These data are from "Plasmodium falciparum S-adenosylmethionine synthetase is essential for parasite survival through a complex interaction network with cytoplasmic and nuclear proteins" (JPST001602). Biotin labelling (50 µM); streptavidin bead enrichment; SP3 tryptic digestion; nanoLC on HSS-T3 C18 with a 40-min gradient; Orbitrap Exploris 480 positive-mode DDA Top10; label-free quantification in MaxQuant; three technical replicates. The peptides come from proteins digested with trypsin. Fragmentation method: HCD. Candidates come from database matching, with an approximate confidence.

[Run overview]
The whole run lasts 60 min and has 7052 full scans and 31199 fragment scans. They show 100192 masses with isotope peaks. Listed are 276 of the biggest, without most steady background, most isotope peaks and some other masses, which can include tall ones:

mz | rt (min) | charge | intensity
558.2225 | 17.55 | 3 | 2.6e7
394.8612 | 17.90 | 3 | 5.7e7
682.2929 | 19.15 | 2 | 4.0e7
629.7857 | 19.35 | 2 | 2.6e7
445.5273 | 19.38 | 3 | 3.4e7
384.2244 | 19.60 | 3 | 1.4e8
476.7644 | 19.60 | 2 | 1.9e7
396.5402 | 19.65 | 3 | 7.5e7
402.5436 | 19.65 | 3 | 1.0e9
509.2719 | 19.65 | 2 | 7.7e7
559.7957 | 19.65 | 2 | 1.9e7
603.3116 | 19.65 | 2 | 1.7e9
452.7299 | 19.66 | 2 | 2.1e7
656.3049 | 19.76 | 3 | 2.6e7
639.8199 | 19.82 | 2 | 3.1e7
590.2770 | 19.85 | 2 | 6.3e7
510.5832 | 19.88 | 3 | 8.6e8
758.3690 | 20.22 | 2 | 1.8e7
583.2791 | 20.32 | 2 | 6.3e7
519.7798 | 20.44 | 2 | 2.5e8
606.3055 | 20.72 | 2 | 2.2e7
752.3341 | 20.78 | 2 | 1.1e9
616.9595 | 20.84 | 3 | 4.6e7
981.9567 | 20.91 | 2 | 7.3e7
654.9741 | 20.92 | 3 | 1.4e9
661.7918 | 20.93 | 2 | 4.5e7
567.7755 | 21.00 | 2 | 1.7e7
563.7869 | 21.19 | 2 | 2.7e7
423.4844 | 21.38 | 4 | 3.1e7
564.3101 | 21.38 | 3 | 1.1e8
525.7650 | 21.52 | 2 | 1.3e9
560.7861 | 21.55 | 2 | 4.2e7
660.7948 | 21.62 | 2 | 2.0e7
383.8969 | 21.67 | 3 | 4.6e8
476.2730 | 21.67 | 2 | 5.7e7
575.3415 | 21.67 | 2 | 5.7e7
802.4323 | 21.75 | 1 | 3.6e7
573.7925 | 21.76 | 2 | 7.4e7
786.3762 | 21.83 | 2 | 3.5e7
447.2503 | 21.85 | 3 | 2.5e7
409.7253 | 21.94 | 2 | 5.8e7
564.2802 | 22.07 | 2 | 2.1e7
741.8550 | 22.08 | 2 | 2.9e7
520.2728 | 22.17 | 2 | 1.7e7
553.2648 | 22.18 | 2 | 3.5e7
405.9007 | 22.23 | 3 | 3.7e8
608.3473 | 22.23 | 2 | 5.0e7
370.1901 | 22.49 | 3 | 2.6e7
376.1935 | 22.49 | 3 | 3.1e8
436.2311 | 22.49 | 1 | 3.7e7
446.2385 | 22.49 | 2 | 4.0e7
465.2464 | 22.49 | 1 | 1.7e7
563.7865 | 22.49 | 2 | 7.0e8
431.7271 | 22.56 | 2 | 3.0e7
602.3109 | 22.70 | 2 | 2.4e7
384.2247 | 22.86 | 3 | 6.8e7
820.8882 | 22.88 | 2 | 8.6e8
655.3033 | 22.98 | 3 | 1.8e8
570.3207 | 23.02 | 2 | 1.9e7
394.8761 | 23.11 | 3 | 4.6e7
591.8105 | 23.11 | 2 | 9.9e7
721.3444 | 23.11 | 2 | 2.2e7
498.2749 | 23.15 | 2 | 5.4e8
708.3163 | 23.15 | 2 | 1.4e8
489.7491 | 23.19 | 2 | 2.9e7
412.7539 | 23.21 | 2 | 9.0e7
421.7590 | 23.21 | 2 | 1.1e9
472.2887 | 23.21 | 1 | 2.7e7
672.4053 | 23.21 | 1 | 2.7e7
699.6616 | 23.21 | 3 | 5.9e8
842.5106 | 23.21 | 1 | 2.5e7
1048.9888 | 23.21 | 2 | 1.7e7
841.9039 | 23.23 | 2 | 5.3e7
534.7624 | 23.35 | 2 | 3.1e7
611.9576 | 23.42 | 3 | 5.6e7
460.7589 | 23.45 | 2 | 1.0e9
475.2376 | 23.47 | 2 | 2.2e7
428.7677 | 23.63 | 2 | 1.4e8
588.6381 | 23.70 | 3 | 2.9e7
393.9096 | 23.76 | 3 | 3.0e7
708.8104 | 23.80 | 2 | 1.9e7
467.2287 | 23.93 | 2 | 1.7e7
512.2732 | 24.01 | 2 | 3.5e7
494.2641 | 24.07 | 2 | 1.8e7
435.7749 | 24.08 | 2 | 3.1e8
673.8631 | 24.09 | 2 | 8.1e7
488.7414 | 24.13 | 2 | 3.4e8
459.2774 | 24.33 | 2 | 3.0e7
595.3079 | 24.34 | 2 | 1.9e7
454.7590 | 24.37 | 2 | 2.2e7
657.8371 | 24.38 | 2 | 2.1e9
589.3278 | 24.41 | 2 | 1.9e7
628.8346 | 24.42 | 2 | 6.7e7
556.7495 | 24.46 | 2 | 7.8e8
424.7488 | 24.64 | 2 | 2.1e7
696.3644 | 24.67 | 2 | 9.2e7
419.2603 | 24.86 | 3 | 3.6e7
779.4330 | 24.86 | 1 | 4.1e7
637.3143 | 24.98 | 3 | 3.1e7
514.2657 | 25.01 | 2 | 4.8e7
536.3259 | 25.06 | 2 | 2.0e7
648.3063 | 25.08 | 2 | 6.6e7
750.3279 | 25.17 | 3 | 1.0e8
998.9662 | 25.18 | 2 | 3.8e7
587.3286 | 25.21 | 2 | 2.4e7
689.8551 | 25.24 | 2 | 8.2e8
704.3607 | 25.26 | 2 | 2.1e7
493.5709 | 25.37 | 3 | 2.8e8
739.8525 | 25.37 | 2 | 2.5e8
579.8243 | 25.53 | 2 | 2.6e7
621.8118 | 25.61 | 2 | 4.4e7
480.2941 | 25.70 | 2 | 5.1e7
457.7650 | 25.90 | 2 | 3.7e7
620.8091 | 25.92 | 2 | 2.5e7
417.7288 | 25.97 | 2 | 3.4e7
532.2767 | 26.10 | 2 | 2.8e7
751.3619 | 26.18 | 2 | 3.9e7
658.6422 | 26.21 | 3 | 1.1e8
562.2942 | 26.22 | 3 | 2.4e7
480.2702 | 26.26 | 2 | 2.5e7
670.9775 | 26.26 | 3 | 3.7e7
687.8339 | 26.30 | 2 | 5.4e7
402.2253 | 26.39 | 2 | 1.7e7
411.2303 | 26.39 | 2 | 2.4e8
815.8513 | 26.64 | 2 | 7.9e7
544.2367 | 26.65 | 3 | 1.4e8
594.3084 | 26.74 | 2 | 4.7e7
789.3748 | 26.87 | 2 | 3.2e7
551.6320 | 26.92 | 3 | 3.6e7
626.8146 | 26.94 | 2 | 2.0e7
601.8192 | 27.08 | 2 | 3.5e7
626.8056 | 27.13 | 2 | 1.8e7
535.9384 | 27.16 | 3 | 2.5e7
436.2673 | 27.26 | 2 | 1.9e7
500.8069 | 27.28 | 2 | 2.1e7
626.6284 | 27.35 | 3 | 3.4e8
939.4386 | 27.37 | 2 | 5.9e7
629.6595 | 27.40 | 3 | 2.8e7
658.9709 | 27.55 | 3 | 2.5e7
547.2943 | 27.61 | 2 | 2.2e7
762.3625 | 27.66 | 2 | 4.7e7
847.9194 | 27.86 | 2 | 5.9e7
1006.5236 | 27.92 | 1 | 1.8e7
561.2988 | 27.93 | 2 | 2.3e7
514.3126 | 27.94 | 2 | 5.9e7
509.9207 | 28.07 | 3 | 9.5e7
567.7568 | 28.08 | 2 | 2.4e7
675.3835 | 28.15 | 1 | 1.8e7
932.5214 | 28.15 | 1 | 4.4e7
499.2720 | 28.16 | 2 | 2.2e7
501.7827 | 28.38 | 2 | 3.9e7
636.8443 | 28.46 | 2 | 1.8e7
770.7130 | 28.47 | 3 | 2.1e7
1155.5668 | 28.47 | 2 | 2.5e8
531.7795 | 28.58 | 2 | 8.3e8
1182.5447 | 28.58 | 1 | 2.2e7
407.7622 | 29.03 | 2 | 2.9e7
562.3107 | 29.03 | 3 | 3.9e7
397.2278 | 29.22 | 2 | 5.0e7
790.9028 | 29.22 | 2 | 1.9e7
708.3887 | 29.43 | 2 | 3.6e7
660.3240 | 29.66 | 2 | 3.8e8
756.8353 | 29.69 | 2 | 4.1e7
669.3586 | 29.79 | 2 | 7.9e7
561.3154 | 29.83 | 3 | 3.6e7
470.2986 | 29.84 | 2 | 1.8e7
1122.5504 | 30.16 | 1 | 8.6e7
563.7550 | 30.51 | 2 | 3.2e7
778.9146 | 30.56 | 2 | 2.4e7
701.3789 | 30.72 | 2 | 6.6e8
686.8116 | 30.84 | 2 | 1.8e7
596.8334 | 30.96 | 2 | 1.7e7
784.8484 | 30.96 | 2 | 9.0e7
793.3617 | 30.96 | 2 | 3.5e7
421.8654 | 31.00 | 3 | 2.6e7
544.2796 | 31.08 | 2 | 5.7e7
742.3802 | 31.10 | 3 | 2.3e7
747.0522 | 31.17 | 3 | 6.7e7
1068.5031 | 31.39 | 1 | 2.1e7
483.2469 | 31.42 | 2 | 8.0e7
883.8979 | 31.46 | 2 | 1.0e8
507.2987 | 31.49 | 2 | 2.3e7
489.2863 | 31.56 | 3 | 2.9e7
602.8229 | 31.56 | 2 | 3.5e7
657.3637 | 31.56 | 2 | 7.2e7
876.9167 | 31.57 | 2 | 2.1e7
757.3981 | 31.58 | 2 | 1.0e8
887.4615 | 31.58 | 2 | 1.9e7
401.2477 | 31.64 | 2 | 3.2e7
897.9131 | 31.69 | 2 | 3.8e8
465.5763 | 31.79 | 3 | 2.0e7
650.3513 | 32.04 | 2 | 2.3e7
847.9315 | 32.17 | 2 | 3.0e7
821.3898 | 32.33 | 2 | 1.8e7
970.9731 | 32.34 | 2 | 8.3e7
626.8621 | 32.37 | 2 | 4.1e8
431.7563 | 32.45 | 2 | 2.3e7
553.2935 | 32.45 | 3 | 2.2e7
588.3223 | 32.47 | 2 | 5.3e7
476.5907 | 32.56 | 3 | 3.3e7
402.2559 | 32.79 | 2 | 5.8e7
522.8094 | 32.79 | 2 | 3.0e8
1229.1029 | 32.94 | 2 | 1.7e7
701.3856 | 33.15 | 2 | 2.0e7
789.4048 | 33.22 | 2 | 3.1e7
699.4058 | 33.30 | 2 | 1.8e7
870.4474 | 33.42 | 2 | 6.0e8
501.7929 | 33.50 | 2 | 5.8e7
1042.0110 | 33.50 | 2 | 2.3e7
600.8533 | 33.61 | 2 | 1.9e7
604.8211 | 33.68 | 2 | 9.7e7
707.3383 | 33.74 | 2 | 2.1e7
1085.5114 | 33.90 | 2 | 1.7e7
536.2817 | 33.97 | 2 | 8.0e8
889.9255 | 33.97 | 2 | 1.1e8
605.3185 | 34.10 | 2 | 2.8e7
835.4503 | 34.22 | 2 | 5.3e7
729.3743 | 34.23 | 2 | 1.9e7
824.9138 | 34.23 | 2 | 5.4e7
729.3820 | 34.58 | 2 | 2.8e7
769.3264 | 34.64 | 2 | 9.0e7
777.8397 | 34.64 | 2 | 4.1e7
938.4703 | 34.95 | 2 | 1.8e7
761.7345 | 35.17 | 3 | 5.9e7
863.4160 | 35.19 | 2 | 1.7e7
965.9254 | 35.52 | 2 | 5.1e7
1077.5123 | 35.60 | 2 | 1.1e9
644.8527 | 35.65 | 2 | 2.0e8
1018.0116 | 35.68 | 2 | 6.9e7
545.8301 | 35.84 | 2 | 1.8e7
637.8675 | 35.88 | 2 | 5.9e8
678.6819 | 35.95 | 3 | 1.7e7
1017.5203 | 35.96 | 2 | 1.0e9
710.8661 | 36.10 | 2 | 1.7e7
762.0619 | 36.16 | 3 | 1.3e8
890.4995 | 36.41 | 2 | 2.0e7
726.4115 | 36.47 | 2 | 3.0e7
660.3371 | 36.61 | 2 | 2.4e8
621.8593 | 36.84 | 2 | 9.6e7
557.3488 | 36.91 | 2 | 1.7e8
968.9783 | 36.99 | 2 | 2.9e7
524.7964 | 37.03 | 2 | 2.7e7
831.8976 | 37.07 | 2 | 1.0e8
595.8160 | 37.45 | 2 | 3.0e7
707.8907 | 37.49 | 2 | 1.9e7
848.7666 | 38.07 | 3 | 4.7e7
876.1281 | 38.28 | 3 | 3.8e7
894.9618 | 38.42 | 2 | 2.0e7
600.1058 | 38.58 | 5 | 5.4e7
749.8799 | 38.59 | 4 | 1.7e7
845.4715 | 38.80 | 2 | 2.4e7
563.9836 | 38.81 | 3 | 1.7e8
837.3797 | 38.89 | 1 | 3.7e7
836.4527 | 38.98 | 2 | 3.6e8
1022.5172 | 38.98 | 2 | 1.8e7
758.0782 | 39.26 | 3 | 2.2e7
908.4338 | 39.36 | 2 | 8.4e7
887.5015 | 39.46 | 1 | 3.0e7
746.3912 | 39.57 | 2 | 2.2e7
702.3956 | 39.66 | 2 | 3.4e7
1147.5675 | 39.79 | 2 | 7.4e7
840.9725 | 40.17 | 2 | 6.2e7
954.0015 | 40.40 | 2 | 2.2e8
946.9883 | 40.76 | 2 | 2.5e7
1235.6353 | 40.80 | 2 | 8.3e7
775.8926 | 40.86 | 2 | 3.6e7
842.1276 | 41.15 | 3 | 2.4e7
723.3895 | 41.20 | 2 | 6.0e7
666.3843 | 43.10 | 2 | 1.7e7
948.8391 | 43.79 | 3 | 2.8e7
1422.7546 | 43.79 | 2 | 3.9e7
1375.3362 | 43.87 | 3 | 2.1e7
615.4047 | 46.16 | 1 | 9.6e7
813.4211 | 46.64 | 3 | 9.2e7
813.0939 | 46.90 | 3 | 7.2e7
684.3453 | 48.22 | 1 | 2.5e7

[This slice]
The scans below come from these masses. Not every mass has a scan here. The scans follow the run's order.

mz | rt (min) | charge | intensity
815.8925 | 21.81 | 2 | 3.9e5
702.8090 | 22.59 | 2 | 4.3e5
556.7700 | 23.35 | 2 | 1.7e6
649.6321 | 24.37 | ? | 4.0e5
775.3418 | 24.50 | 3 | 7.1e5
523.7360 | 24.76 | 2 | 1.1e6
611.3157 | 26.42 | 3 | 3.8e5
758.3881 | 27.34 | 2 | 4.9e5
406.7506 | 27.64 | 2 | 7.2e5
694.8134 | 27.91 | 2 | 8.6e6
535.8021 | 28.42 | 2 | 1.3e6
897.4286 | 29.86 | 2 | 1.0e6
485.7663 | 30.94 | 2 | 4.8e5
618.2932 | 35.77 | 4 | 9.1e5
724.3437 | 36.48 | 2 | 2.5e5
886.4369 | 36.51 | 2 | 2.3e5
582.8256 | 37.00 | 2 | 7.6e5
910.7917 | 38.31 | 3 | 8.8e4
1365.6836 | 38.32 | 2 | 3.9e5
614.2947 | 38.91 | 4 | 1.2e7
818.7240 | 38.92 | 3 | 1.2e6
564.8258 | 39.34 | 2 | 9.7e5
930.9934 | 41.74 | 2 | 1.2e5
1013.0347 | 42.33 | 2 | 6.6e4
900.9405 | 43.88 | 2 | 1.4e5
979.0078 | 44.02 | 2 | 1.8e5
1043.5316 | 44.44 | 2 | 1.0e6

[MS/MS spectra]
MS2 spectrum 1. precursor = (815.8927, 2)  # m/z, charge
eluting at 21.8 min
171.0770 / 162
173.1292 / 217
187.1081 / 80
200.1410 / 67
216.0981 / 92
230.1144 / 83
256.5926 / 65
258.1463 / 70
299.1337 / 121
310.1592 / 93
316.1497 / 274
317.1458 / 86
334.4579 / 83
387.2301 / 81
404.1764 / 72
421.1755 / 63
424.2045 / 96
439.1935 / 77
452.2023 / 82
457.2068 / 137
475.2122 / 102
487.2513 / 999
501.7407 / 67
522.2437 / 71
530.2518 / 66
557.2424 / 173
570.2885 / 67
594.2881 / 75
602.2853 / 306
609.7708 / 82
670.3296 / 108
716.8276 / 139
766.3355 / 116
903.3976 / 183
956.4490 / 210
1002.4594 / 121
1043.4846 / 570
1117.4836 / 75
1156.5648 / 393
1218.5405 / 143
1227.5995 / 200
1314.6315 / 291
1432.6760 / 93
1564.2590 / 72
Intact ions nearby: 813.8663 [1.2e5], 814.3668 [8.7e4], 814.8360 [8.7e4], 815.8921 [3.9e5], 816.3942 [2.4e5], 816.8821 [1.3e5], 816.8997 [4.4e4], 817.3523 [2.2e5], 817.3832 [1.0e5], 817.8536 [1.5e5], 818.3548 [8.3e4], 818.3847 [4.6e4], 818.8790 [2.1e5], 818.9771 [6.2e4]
Peptide matches: no reliable match

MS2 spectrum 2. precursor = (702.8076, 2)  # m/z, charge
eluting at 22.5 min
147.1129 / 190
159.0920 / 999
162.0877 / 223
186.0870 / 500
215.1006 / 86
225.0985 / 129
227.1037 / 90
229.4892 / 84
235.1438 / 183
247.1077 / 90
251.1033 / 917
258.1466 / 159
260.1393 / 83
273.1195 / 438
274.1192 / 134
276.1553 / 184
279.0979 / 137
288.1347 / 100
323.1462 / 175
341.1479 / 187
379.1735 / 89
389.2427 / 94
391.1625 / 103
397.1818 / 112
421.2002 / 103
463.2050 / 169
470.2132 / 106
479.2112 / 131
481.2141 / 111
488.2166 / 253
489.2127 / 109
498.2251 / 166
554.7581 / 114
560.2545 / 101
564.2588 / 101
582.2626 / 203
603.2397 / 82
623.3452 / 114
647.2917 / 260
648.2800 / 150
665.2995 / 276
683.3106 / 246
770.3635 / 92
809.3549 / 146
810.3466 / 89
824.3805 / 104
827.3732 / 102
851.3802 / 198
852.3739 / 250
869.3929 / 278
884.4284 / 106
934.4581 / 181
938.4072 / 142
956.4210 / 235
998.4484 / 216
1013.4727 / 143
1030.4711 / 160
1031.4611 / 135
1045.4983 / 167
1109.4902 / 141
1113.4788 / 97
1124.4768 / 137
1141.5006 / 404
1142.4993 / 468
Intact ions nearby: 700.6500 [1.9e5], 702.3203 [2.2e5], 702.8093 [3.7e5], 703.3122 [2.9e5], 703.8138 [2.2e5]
Peptide matches:
1. DYQNNM[+15.9949]SFLEK: very strong, 99%
Peaks accounted for:
- 147.1129: y1
- 251.1033: a2
- 258.1466: y2-H2O
- 276.1553: y2
- 279.0979: b2
- 389.2427: y3
- 554.7581: y9-H2O 2+
- 623.3452: y5
- 770.3635: y6
- 884.4284: y7
- 934.4581: y8-CH4SO
- 998.4484: y8
- 1109.4902: y9-NH3

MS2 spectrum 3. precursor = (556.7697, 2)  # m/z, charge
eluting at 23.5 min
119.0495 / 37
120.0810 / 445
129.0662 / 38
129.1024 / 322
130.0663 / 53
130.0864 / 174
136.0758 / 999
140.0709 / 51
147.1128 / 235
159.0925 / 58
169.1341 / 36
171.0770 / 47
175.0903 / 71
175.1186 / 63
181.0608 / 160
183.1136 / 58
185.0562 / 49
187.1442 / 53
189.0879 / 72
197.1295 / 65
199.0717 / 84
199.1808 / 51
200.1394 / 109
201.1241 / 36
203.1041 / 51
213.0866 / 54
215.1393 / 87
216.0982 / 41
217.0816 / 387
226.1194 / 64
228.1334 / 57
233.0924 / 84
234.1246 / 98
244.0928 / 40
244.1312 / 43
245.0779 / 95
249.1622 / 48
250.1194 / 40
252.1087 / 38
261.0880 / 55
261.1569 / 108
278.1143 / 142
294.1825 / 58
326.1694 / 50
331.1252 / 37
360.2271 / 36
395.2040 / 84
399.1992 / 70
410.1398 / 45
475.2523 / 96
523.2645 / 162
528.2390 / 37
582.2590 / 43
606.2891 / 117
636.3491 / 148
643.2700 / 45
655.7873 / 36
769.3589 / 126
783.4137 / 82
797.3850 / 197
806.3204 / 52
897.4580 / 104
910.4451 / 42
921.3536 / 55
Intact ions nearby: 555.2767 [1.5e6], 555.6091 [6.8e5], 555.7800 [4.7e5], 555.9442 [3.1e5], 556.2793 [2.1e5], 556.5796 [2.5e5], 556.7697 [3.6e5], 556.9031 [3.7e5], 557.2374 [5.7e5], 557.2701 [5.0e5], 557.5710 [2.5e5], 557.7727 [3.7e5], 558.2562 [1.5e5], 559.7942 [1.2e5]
Peptide matches:
1. ETLYMDVNK: very strong, 99%
Peaks accounted for:
- 129.1024: y1-H2O
- 130.0864: y1-NH3
- 136.0758: imm Y
- 147.1128: y1
- 203.1041: a2
- 213.0866: b2-H2O
- 244.1312: y2-NH3
- 261.1569: y2
- 326.1694: b3-H2O
- 360.2271: y3
- 410.1398: int(YMD)
- 475.2523: y4
- 606.2891: y5
- 769.3589: y6

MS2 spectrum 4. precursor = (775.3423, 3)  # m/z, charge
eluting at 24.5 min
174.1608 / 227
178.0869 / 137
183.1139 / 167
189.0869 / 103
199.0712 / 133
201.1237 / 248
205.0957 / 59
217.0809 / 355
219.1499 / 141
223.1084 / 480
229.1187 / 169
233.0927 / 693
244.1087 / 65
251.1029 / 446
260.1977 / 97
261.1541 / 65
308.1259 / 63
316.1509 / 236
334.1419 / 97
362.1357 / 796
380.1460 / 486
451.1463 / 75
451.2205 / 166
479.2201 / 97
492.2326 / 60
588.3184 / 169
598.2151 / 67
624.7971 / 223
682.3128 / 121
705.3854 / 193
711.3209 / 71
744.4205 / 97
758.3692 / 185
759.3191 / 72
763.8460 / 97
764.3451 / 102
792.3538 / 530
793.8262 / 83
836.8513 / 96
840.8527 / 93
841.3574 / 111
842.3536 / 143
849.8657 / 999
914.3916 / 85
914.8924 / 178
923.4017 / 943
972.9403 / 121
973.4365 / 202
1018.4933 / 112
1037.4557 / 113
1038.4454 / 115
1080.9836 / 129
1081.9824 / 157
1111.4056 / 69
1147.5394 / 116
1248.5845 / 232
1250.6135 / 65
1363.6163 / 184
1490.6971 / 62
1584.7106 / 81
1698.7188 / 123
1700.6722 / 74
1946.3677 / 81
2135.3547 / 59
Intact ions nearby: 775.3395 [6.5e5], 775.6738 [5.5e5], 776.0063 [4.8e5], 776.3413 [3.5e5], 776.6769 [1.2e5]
Peptide matches:
1. YSEVFN[+0.9840]GYDTEC[+57.0215]NRPC[+57.0215]AIK: very strong, 99%
Peaks accounted for:
- 189.0869: int(SE-CO)
- 199.0712: int(SE-H2O)
- 201.1237: int(EV-CO)
- 217.0809: int(SE)
- 223.1084: a2
- 229.1187: int(EV)
- 233.0927: b2-H2O
- 251.1029: b2
- 260.1977: y2
- 316.1509: int(SEV)
- 362.1357: b3-H2O
- 380.1460: b3
- 451.1463: int(N[+0.9840]GYD)
- 451.2205: a4
- 479.2201: b4
- 588.3184: y5
- 624.7971: y10 2+
- 682.3128: y11 2+
- 744.4205: y6
- 763.8460: y12 2+
- 764.3451: y12 2+ isotope
- 792.3538: y13 2+
- 840.8527: y14-H2O 2+
- 841.3574: y14-NH3 2+
- 849.8657: y14 2+
- 914.3916: y15-H2O 2+
- 914.8924: y15-NH3 2+
- 923.4017: y15 2+
- 972.9403: y16 2+
- 973.4365: y16 2+ isotope
- 1018.4933: y8
- 1037.4557: y17 2+
- 1080.9836: y18 2+
- 1147.5394: y9
- 1248.5845: y10
- 1363.6163: y11
- 1698.7188: y14

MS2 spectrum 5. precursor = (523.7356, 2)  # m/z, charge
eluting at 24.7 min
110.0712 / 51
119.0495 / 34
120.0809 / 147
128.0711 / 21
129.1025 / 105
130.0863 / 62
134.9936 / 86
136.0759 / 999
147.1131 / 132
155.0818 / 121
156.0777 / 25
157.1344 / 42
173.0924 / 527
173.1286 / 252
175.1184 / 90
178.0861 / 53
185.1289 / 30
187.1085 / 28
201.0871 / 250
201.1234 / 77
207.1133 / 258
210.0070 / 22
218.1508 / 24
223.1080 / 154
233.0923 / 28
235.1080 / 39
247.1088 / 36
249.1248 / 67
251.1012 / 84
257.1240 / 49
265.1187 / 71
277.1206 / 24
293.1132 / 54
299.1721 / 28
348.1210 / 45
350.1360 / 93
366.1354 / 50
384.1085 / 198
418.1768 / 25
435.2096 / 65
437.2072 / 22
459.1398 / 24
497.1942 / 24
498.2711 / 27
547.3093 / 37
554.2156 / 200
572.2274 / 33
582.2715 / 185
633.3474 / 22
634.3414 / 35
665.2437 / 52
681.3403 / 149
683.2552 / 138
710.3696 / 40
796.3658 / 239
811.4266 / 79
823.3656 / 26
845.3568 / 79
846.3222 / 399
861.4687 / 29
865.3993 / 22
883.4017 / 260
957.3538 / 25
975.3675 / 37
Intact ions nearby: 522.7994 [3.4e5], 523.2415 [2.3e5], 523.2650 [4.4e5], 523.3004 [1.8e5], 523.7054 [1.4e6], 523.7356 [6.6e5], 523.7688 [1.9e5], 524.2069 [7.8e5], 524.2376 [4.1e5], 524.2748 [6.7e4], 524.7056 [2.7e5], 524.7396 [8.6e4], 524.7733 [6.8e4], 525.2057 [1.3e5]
Peptide matches:
1. YSDVFMER: very strong, 99%
Peaks accounted for:
- 120.0809: imm F
- 136.0759: imm Y
- 175.1184: y1
- 223.1080: a2
- 233.0923: b2-H2O
- 251.1012: b2
- 348.1210: b3-H2O
- 366.1354: b3
- 418.1768: y3-NH3
- 435.2096: y3
- 582.2715: y4
- 681.3403: y5
- 796.3658: y6
- 865.3993: y7-H2O
- 883.4017: y7

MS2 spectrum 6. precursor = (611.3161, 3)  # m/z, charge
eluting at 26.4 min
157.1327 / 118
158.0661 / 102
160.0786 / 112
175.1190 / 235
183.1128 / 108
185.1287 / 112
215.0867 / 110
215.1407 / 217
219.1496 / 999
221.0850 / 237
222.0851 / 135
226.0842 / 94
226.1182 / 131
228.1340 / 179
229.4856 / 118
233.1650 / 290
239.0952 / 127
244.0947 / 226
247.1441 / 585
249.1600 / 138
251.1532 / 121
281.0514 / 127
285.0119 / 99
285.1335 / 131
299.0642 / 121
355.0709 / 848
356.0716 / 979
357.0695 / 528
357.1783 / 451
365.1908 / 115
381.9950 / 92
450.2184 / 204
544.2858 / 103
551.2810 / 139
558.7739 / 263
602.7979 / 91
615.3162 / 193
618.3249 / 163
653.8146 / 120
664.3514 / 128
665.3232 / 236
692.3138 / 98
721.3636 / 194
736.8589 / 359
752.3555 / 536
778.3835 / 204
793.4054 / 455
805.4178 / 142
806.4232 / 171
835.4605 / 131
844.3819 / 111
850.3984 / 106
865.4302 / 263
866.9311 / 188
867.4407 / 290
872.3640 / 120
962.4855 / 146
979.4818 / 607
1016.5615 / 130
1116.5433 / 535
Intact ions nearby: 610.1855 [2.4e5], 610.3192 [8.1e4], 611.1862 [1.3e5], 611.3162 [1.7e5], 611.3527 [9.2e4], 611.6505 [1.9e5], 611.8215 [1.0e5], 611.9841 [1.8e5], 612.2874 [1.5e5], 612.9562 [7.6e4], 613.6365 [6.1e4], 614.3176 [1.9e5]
Peptide matches:
1. VFINELHNISNTSSTR: very strong, 99%
Peaks accounted for:
- 175.1190: y1
- 219.1496: a2
- 247.1441: b2
- 357.1783: int(INE)
- 365.1908: int(LHN)
- 551.2810: y5
- 558.7739: y10 2+
- 615.3162: y11 2+
- 665.3232: y6
- 736.8589: y13 2+
- 752.3555: y7
- 793.4054: y14 2+
- 865.4302: y8
- 866.9311: y15 2+
- 867.4407: y15 2+ isotope
- 979.4818: y9
- 1116.5433: y10

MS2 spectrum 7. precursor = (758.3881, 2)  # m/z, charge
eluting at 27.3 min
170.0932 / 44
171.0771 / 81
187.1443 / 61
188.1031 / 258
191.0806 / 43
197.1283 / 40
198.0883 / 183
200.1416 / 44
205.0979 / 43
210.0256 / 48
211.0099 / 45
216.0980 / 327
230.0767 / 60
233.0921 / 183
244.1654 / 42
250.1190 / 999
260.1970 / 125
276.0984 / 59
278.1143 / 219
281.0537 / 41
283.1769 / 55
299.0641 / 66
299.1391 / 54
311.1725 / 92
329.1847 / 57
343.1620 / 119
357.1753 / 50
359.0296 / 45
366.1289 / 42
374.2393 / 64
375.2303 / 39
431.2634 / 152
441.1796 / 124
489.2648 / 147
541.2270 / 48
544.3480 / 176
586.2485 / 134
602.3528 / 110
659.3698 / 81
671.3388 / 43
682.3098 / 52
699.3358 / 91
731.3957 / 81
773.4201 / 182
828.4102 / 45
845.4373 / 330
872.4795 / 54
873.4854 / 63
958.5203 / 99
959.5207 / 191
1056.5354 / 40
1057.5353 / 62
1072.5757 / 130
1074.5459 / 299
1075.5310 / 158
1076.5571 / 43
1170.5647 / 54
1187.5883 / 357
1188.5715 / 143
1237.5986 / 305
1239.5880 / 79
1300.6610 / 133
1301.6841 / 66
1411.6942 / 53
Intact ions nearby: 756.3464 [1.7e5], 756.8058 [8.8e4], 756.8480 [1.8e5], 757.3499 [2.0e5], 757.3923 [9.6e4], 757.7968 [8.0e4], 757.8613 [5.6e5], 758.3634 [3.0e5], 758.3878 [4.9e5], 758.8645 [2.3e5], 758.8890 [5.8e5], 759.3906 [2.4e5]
Peptide matches:
1. NTIDNINEINDIK: very strong, 99%
Peaks accounted for:
- 188.1031: a2
- 198.0883: b2-H2O
- 216.0980: b2
- 260.1970: y2
- 311.1725: b3-H2O
- 329.1847: b3
- 343.1620: int(IDN)
- 357.1753: int(INE)
- 375.2303: y3
- 489.2648: y4
- 541.2270: b5-NH3
- 602.3528: y5
- 671.3388: b6
- 731.3957: y6
- 828.4102: y7-NH3
- 845.4373: y7
- 958.5203: y8
- 1072.5757: y9
- 1170.5647: y10-NH3
- 1187.5883: y10
- 1300.6610: y11
Probably co-isolated: NYYDSVNDLGNIK [z=2] - b2 278.1143, y3 374.2393, y4 431.2634, b3 441.1796, y5 544.3480, y6 659.3698, y7 773.4201, y8 872.4795, y9 959.5207, y10 1074.5459

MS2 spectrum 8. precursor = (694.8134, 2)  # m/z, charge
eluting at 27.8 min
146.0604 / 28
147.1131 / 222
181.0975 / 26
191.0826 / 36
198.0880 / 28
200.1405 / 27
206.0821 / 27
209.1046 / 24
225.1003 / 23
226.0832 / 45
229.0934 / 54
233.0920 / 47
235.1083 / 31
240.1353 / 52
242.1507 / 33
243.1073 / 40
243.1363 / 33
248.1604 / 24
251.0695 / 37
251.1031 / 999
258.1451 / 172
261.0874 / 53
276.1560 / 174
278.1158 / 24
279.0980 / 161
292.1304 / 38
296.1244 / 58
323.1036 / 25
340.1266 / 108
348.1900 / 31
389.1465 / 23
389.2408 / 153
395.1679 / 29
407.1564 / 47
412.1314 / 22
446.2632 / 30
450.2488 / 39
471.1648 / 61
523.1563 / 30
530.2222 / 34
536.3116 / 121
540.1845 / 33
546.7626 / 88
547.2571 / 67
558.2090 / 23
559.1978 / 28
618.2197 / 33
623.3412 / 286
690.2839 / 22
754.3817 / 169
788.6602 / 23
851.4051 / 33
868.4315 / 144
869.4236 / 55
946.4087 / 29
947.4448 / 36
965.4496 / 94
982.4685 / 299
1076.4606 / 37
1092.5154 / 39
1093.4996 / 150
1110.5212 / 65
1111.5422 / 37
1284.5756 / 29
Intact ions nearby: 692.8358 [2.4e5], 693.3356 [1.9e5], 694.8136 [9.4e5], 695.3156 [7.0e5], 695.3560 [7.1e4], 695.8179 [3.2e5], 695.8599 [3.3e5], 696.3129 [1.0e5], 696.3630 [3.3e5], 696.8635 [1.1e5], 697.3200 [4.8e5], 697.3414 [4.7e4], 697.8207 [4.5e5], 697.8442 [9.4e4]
Relative to scan 2, the neutral mass is about 15.99 Da lighter. Recurring here: that scan's b2, y1, y2, y3 and y5. Moved by the same mass: that scan's y6 to 754.3817, y7 to 868.4315, y8 to 982.4685.
Peptide matches:
1. DYQNNMSFLEK: very strong, 99%
Peaks accounted for:
- 147.1131: y1
- 229.0934: int(NN)
- 235.1083: int(SF)
- 243.1073: int(QN)
- 243.1363: int(LE)
- 251.1031: a2
- 258.1451: y2-H2O
- 261.0874: b2-H2O
- 276.1560: y2
- 279.0980: b2
- 292.1304: int(YQ)
- 348.1900: int(SFL)
- 389.1465: b3-H2O
- 389.2408: y3
- 407.1564: b3
- 536.3116: y4
- 546.7626: y9-H2O 2+
- 547.2571: y9-NH3 2+
- 618.2197: b5-NH3
- 623.3412: y5
- 754.3817: y6
- 851.4051: y7-NH3
- 868.4315: y7
- 965.4496: y8-NH3
- 982.4685: y8
- 1092.5154: y9-H2O
- 1093.4996: y9-NH3
- 1110.5212: y9

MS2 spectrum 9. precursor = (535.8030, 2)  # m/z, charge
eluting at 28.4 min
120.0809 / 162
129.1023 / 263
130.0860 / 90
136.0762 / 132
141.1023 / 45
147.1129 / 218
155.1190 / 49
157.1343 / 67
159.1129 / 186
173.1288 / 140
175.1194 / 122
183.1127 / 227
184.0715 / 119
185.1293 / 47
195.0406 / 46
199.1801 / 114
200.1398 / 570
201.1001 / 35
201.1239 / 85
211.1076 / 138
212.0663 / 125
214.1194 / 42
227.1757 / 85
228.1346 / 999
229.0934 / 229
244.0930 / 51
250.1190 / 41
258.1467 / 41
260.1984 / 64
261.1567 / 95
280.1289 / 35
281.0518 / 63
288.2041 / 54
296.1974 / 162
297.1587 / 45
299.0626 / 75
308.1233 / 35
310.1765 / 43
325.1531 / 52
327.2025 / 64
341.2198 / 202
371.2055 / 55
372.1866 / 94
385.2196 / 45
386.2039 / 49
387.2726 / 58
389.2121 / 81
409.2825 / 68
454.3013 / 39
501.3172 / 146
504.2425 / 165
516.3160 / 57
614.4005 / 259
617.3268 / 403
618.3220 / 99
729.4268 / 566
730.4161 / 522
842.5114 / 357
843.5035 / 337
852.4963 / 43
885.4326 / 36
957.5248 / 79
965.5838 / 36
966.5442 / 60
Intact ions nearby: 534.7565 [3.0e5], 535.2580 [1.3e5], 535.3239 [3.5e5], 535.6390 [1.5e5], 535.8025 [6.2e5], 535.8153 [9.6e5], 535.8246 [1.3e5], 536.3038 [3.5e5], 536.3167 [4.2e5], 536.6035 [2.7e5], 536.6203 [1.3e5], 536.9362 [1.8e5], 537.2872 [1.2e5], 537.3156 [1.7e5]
Peptide matches:
1. NNLDLNVIR: very strong, 99%
Peaks accounted for:
- 175.1194: y1
- 201.1001: a2
- 212.0663: b2-NH3
- 229.0934: b2
- 288.2041: y2
- 325.1531: b3-NH3
- 327.2025: int(LNV)
- 387.2726: y3
- 501.3172: y4
- 614.4005: y5
- 729.4268: y6
- 842.5114: y7

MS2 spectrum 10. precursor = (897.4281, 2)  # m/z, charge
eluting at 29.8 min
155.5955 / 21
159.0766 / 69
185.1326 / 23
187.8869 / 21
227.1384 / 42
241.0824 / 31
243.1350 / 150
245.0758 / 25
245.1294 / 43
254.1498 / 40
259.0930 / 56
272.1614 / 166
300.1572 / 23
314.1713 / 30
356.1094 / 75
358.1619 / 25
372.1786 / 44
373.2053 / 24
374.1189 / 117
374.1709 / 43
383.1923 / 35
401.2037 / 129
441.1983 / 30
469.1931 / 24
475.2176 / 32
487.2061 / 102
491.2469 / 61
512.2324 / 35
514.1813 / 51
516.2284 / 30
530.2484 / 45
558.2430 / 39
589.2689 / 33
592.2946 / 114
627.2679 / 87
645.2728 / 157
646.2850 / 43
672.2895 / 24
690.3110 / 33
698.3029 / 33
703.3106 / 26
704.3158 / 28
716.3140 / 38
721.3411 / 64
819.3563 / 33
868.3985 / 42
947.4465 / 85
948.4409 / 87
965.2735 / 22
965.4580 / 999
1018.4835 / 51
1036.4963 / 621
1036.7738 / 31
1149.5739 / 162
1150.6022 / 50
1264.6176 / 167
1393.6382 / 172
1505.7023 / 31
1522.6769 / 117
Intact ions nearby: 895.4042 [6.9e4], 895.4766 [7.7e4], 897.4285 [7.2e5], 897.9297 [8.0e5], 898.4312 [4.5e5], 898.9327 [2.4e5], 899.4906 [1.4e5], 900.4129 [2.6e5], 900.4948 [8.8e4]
Peptide matches:
1. SAIEEDIAPFETNTEK: very strong, 99%
Peaks accounted for:
- 159.0766: b2
- 241.0824: int(EE-H2O)
- 243.1350: int(IE)
- 245.0758: int(ED)
- 245.1294: int(PF)
- 254.1498: b3-H2O
- 259.0930: int(EE)
- 272.1614: b3
- 300.1572: int(DIA)
- 314.1713: int(AIE)
- 356.1094: int(EED-H2O)
- 358.1619: int(EDI)
- 372.1786: int(IEE)
- 374.1189: int(EED)
- 374.1709: int(PFE)
- 383.1923: b4-H2O
- 401.2037: b4
- 475.2176: int(PFET)
- 487.2061: int(IEED)
- 491.2469: y4
- 512.2324: b5-H2O
- 530.2484: b5
- 592.2946: y5
- 627.2679: b6-H2O
- 645.2728: b6
- 690.3110: int(PFETNT)
- 704.3158: y6-NH3
- 721.3411: y6
- 868.3985: y7
- 947.4465: y8-H2O
- 948.4409: y8-NH3
- 965.4580: y8
- 1018.4835: y9-H2O
- 1036.4963: y9
- 1149.5739: y10
- 1264.6176: y11
- 1393.6382: y12
- 1522.6769: y13

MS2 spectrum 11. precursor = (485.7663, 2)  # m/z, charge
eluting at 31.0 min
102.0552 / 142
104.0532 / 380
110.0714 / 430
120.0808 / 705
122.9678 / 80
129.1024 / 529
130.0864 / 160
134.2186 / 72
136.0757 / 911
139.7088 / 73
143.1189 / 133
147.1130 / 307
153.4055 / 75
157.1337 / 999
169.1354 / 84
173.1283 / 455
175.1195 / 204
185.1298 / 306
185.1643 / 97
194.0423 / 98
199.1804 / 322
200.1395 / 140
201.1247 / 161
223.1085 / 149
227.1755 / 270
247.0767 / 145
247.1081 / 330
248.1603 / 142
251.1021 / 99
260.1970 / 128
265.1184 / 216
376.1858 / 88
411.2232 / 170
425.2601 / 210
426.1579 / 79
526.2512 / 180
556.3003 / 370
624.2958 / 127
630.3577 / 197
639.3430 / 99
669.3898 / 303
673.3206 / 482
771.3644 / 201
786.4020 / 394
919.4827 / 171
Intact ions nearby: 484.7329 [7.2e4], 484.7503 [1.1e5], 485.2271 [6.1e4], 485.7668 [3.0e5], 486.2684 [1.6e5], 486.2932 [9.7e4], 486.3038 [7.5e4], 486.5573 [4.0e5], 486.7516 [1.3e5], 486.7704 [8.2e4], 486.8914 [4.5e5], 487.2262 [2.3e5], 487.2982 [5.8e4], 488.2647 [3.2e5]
Peptide matches:
1. ALLFDYTK: very strong, 99%
Peaks accounted for:
- 120.0808: imm F
- 129.1024: y1-H2O
- 130.0864: y1-NH3
- 136.0757: imm Y
- 147.1130: y1
- 157.1337: a2
- 185.1298: b2
- 199.1804: int(LL-CO)
- 227.1755: int(LL)
- 247.1081: int(YT-H2O)
- 248.1603: y2
- 265.1184: int(YT)
- 376.1858: int(LFD)
- 411.2232: y3
- 526.2512: y4
- 673.3206: y5
- 786.4020: y6

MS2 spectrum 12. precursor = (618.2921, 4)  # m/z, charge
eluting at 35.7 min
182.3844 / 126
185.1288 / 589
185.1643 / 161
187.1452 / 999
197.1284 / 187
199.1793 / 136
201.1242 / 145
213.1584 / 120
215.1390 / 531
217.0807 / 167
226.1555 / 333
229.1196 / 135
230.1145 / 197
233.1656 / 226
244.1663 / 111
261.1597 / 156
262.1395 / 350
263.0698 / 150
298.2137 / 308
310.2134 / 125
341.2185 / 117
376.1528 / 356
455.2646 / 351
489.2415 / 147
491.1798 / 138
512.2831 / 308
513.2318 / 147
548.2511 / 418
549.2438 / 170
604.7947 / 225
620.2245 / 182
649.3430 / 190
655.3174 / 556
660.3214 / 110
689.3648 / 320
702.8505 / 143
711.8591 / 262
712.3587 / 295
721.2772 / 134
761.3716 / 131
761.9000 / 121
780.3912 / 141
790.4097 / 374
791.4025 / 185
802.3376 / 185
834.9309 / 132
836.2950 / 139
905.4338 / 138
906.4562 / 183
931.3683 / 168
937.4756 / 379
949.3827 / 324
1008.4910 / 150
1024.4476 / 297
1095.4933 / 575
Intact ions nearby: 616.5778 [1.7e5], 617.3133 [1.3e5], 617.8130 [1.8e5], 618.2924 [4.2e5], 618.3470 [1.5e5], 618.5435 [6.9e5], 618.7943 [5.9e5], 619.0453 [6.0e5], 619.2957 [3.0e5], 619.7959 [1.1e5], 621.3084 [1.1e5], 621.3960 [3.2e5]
Peptide matches:
1. IDM[+15.9949]IDESEVLTIADEMHHIDK: very strong, 99%
Peaks accounted for:
- 201.1242: a2
- 229.1196: b2
- 262.1395: y2
- 376.1528: b3
- 489.2415: b4
- 491.1798: int(DM[+15.9949]ID)
- 512.2831: y4
- 548.2511: y9 2+
- 604.7947: y10 2+
- 649.3430: y5
- 655.3174: y11 2+
- 702.8505: y12-H2O 2+
- 711.8591: y12 2+
- 712.3587: y12 2+ isotope
- 780.3912: y6
- 802.3376: b7-H2O
- 931.3683: b8-H2O
- 949.3827: b8
- 1024.4476: y8
- 1095.4933: y9

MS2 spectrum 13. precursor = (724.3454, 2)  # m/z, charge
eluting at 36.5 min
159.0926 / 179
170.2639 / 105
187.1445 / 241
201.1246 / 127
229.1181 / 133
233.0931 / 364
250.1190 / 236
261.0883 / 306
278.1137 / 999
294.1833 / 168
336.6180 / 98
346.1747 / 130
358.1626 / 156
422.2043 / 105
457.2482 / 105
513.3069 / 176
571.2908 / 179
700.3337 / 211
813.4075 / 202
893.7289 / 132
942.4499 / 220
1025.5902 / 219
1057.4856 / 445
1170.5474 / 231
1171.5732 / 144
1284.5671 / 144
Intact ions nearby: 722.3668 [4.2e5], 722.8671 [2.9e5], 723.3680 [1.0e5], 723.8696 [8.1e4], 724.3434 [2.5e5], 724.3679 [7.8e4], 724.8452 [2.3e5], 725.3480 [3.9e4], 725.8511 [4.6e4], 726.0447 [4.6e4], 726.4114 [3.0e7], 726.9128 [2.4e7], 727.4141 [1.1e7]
Peptide matches:
1. YNIDELENYFK: very strong, 99%
Peaks accounted for:
- 201.1246: int(ID-CO)
- 229.1181: int(ID)
- 250.1190: a2
- 261.0883: b2-NH3
- 278.1137: b2
- 294.1833: y2
- 358.1626: int(IDE)
- 457.2482: y3
- 571.2908: y4
- 700.3337: y5
- 813.4075: y6
- 942.4499: y7
- 1057.4856: y8
- 1170.5474: y9
- 1284.5671: b10-NH3

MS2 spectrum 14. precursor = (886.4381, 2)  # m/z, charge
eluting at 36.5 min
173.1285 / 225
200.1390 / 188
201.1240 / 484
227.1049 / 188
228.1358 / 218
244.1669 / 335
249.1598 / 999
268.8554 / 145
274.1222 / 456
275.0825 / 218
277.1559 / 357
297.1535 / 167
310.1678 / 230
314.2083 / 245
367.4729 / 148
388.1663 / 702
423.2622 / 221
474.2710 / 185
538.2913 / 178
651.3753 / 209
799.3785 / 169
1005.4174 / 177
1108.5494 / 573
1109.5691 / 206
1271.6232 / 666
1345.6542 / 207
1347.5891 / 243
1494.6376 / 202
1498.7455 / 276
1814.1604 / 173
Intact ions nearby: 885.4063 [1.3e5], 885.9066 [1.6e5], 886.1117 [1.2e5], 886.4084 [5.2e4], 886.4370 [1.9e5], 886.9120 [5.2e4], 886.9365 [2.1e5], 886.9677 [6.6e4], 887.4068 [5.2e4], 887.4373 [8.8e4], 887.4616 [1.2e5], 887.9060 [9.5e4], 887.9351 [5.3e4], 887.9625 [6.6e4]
Peptide matches:
1. IC[+57.0215]NLYNDDLLDIYK: very strong, 99%
Peaks accounted for:
- 274.1222: b2
- 388.1663: b3
- 423.2622: y3
- 538.2913: y4
- 651.3753: y5
- 1108.5494: y9
- 1271.6232: y10
- 1498.7455: y12

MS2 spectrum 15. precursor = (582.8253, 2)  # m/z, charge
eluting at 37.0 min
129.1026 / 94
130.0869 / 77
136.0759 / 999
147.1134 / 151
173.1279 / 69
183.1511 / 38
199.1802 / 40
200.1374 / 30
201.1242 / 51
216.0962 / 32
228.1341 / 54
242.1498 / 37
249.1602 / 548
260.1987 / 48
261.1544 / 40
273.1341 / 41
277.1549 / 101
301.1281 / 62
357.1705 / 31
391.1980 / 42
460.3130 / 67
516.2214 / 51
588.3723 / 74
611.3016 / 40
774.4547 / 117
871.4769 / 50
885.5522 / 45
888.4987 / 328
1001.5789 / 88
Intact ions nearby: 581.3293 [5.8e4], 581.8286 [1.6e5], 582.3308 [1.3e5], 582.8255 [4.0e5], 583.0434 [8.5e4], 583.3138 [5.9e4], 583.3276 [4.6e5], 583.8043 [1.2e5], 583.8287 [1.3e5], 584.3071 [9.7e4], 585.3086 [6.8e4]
Peptide matches:
1. YLNWQSILK: very strong, 99%
Peaks accounted for:
- 129.1026: y1-H2O
- 130.0869: y1-NH3
- 136.0759: imm Y
- 147.1134: y1
- 173.1279: int(SI-CO)
- 201.1242: int(SI)
- 216.0962: int(QS)
- 228.1341: int(LN)
- 249.1602: a2
- 260.1987: y2
- 273.1341: int(NW-CO)
- 277.1549: b2
- 301.1281: int(NW)
- 391.1980: b3
- 460.3130: y4
- 516.2214: int(NWQS)
- 588.3723: y5
- 774.4547: y6
- 888.4987: y7
- 1001.5789: y8

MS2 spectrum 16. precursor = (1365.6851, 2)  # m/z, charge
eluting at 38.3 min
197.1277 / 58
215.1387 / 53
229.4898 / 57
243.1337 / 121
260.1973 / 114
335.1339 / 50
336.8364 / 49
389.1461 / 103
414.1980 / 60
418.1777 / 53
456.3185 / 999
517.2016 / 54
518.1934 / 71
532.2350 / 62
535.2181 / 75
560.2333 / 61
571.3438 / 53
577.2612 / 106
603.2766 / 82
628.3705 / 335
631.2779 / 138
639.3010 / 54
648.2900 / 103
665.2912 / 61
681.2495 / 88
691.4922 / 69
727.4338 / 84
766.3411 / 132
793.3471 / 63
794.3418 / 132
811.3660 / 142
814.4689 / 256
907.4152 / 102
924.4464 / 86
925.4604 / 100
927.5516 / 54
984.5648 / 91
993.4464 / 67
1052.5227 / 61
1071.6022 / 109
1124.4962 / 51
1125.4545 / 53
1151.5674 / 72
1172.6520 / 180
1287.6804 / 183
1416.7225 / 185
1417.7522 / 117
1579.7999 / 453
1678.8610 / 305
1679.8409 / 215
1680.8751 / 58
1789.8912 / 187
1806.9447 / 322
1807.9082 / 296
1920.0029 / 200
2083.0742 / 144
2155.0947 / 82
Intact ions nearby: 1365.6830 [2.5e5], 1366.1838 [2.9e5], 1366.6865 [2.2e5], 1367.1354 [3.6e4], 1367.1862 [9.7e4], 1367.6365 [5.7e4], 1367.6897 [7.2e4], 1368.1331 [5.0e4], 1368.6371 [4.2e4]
Peptide matches:
1. LEGNYAYIQVYEDTSGLSVGDPVIK: very strong, 99%
Peaks accounted for:
- 197.1277: int(PV)
- 215.1387: a2
- 243.1337: b2
- 260.1973: y2
- 335.1339: int(GNY)
- 414.1980: b4
- 456.3185: y4
- 560.2333: b5-NH3
- 571.3438: y5
- 577.2612: b5
- 628.3705: y6
- 631.2779: b6-NH3
- 648.2900: b6
- 727.4338: y7
- 793.3471: b7-H2O
- 794.3418: b7-NH3
- 811.3660: b7
- 814.4689: y8
- 907.4152: b8-NH3
- 924.4464: b8
- 927.5516: y9
- 984.5648: y10
- 1052.5227: b9
- 1071.6022: y11
- 1151.5674: b10
- 1172.6520: y12
- 1287.6804: y13
- 1416.7225: y14
- 1579.7999: y15
- 1678.8610: y16
- 1789.8912: y17-NH3
- 1806.9447: y17
- 1920.0029: y18
- 2083.0742: y19

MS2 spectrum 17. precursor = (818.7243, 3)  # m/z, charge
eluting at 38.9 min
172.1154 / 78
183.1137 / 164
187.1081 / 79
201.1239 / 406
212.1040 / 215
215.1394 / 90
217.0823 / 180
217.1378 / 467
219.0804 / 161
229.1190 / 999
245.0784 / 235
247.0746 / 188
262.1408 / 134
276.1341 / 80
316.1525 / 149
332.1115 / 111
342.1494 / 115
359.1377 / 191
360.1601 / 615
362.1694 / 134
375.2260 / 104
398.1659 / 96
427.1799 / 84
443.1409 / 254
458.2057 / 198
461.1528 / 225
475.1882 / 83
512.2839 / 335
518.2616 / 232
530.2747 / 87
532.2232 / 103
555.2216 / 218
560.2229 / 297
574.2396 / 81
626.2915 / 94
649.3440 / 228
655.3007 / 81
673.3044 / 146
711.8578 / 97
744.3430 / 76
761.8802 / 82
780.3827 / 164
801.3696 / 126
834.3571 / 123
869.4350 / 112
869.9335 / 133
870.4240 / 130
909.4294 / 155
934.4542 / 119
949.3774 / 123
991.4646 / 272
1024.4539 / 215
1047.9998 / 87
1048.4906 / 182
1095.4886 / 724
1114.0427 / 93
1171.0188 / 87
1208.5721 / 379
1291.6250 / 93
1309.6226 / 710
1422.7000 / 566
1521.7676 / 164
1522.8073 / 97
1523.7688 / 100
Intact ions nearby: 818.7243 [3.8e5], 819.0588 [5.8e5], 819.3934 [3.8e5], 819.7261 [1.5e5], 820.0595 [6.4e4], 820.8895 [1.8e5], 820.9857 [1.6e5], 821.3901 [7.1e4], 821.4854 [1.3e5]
Against scan 12, this peptide measures about 15.99 Da lighter. The peaks in common include that scan's b2, y2, y4, y5, y6, y8, y9 and y12 2+. Moved by the same mass: scan 12's b3 to 360.1601.
Peptide matches:
1. IDMIDESEVLTIADEMHHIDK: very strong, 99%
Peaks accounted for:
- 201.1239: a2
- 215.1394: int(LT)
- 217.0823: int(ES)
- 219.0804: int(DM-CO)
- 229.1190: b2
- 245.0784: int(DE)
- 247.0746: int(DM)
- 262.1408: y2
- 316.1525: int(SEV)
- 332.1115: int(DES)
- 342.1494: b3-H2O
- 360.1601: b3
- 375.2260: y3
- 461.1528: int(DESE)
- 475.1882: int(DMID)
- 512.2839: y4
- 649.3440: y5
- 711.8578: y12 2+
- 780.3827: y6
- 869.4350: y15 2+
- 869.9335: y15 2+ isotope
- 909.4294: y7
- 991.4646: y17 2+
- 1024.4539: y8
- 1047.9998: y18 2+
- 1095.4886: y9
- 1208.5721: y10
- 1291.6250: y11-H2O
- 1309.6226: y11
- 1422.7000: y12
- 1521.7676: y13

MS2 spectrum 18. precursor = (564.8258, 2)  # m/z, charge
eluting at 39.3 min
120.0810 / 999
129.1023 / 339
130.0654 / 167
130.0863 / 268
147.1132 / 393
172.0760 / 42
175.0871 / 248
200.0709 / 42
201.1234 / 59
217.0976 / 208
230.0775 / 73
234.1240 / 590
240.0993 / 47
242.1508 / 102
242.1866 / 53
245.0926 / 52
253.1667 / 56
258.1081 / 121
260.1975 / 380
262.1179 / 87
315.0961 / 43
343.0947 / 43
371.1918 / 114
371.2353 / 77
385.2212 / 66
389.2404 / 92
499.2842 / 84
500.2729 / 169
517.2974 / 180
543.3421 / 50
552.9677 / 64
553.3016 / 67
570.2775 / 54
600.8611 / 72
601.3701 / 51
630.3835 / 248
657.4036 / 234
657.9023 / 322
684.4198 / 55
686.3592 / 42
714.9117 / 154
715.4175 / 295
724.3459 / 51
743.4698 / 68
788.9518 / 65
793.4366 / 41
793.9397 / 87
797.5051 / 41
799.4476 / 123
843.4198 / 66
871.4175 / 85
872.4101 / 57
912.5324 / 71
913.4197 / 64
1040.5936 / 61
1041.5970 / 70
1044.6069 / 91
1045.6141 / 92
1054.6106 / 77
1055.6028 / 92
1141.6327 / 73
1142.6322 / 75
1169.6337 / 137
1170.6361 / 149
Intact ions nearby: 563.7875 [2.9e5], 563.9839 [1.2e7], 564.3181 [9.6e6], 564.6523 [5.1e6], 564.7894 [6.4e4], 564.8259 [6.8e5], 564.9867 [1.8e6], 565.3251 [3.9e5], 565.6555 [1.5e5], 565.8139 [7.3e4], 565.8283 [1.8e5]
Peptide matches:
1. NDLWILNIK: strong, 90%
Peaks accounted for:
- 129.1023: y1-H2O
- 130.0863: y1-NH3
- 147.1132: y1
- 230.0775: b2
- 242.1866: y2-H2O
- 260.1975: y2
- 499.2842: y8-NH3 2+
Probably co-isolated: NFDLRPGFIIQELK [z=3] - b2 262.1179, y3 389.2404, y4 517.2974, y5 630.3835, y6 743.4698, y9 1044.6069

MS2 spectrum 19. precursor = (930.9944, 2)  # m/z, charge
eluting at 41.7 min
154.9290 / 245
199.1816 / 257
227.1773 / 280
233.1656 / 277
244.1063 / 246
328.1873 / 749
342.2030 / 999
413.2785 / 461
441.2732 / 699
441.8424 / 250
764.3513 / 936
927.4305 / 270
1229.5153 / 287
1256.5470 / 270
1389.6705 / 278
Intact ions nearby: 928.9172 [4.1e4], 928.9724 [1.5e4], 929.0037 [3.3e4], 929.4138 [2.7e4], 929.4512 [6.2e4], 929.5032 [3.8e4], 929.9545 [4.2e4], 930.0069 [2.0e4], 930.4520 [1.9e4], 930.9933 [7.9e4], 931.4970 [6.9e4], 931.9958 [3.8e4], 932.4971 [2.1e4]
Peptide matches:
1. IIDVLPSPVYPTIDM[+15.9949]TA: strong, 90%
Peaks accounted for:
- 199.1816: a2
- 227.1773: b2
- 328.1873: int(IDV)
- 342.2030: b3
- 413.2785: a4
- 441.2732: b4
- 764.3513: y7
- 927.4305: y8

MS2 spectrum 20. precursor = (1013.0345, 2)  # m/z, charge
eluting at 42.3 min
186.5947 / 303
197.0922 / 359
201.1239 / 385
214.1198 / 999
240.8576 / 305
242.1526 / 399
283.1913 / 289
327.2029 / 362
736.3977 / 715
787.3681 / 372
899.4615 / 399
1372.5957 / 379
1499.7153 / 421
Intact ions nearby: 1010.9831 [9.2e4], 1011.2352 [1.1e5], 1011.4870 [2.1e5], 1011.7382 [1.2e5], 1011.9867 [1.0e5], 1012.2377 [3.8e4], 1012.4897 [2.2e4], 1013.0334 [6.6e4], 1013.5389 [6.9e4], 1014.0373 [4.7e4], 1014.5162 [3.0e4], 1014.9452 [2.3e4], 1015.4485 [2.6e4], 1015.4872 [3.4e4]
Peptide matches:
1. VNISLEDLELYYNNVVK: strong, 90%
Peaks accounted for:
- 197.0922: b2-NH3
- 201.1239: int(IS)
- 214.1198: b2
- 327.2029: b3
- 736.3977: y6
- 899.4615: y7

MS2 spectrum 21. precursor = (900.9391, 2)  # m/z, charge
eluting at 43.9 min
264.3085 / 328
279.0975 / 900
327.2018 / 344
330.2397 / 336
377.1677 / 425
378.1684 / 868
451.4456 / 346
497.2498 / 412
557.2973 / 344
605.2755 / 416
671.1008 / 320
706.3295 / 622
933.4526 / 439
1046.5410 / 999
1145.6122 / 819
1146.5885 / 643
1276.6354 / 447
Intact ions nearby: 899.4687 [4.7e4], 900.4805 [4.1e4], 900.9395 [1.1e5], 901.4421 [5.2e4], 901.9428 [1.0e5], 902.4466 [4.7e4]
Peptide matches:
1. YDVFMVINITDIDDK: very strong, 99%
Peaks accounted for:
- 279.0975: b2
- 327.2018: int(VIN)
- 377.1677: y3
- 378.1684: b3
- 605.2755: y5
- 706.3295: y6
- 933.4526: y8
- 1046.5410: y9
- 1145.6122: y10
- 1276.6354: y11

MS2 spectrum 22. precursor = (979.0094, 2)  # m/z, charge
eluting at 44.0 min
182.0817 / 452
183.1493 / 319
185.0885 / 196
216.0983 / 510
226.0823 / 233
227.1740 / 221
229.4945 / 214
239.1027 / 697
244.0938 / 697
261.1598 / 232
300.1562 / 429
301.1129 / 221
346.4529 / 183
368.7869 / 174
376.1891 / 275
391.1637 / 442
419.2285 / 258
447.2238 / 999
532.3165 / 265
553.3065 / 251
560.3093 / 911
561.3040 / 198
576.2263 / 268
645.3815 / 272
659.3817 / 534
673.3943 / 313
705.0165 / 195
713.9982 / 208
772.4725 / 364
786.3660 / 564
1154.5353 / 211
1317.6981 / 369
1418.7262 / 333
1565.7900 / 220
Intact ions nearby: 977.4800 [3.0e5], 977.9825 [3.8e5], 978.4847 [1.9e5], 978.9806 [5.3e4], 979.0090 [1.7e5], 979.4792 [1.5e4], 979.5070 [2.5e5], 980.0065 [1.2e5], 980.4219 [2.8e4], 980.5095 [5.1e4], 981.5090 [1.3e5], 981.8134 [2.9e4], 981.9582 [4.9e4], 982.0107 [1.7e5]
Peptide matches:
1. IADFIIVVGDQPIYSSGY: weak, 45%
2. IADFLIVVGDQPIYSSGY: weak, 45%
Leucine and isoleucine cannot be told apart here.
Fragments explained for the leading candidate:
- 182.0817: y1
- 216.0983: int(DQ-CO)
- 227.1740: int(II)
- 239.1027: y2
- 244.0938: int(DQ)
- 261.1598: int(FI)
- 300.1562: b3
- 301.1129: int(GDQ)
- 376.1891: int(DFI)
- 419.2285: a4
- 447.2238: b4
- 532.3165: a5
- 560.3093: b5
- 576.2263: y5
- 673.3943: b6
- 772.4725: b7
- 786.3660: y7

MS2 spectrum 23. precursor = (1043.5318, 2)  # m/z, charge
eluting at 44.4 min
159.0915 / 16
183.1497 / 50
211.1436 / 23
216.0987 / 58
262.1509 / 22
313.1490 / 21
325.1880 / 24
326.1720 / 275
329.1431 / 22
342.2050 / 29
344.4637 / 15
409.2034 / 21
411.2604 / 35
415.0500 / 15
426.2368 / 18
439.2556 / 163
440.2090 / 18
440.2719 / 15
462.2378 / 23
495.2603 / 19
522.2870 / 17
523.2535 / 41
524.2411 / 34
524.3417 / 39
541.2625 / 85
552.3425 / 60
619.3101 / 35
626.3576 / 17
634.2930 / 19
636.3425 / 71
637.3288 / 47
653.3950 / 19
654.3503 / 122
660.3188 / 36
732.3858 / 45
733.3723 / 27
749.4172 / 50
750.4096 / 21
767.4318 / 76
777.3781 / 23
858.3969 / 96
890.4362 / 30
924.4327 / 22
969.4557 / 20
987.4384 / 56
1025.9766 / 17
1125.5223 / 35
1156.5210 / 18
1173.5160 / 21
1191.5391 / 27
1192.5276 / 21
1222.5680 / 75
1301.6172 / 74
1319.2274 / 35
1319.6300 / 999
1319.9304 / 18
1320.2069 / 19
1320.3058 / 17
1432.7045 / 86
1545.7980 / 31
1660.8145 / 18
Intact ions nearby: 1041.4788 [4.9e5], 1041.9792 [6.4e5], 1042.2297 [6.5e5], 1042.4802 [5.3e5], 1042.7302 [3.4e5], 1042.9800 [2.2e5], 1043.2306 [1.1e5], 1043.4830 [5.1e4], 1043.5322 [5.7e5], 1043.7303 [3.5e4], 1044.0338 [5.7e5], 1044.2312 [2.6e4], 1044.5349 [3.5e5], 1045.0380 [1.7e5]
Peptide matches:
1. TNPLDLLPPSNFSLDEWK: very strong, 99%
Peaks accounted for:
- 159.0915: imm W
- 183.1497: int(PL-CO)
- 211.1436: int(PL)
- 216.0987: b2
- 313.1490: b3
- 325.1880: int(NPL)
- 326.1720: int(PLD)
- 342.2050: int(LDL)
- 409.2034: b4-NH3
- 426.2368: b4
- 439.2556: int(PLDL)
- 462.2378: y3
- 523.2535: b5-H2O
- 524.2411: b5-NH3
- 541.2625: b5
- 552.3425: int(PLDLL)
- 636.3425: b6-H2O
- 637.3288: b6-NH3
- 654.3503: b6
- 660.3188: y11 2+
- 749.4172: b7-H2O
- 750.4096: b7-NH3
- 767.4318: b7
- 777.3781: y6
- 924.4327: y7
- 1125.5223: y9
- 1222.5680: y10
- 1301.6172: y11-H2O
- 1319.6300: y11
- 1432.7045: y12
- 1545.7980: y13
- 1660.8145: y14

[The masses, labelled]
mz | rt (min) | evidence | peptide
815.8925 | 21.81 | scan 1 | unknown
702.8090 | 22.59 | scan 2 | DYQNNM[+15.9949]SFLEK
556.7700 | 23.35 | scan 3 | ETLYMDVNK
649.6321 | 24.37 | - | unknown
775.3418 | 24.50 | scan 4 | YSEVFN[+0.9840]GYDTEC[+57.0215]NRPC[+57.0215]AIK
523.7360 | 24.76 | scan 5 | YSDVFMER
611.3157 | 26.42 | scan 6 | VFINELHNISNTSSTR
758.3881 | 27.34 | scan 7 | NTIDNINEINDIK
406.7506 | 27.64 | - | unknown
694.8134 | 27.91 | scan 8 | DYQNNMSFLEK
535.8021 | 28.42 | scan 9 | NNLDLNVIR
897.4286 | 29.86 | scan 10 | SAIEEDIAPFETNTEK
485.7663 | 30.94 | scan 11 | ALLFDYTK
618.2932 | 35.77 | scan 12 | IDM[+15.9949]IDESEVLTIADEMHHIDK
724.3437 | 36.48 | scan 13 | YNIDELENYFK
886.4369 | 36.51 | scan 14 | IC[+57.0215]NLYNDDLLDIYK
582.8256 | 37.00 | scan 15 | YLNWQSILK
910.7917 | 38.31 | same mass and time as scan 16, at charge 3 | LEGNYAYIQVYEDTSGLSVGDPVIK
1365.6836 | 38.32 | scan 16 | LEGNYAYIQVYEDTSGLSVGDPVIK
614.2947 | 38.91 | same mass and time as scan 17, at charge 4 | IDMIDESEVLTIADEMHHIDK
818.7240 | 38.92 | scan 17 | IDMIDESEVLTIADEMHHIDK
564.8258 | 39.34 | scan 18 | NDLWILNIK
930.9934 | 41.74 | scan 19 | IIDVLPSPVYPTIDM[+15.9949]TA
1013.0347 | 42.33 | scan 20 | VNISLEDLELYYNNVVK
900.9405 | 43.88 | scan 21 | YDVFMVINITDIDDK
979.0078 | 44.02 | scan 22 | IADFIIVVGDQPIYSSGY (I or L uncertain)
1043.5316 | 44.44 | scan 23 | TNPLDLLPPSNFSLDEWK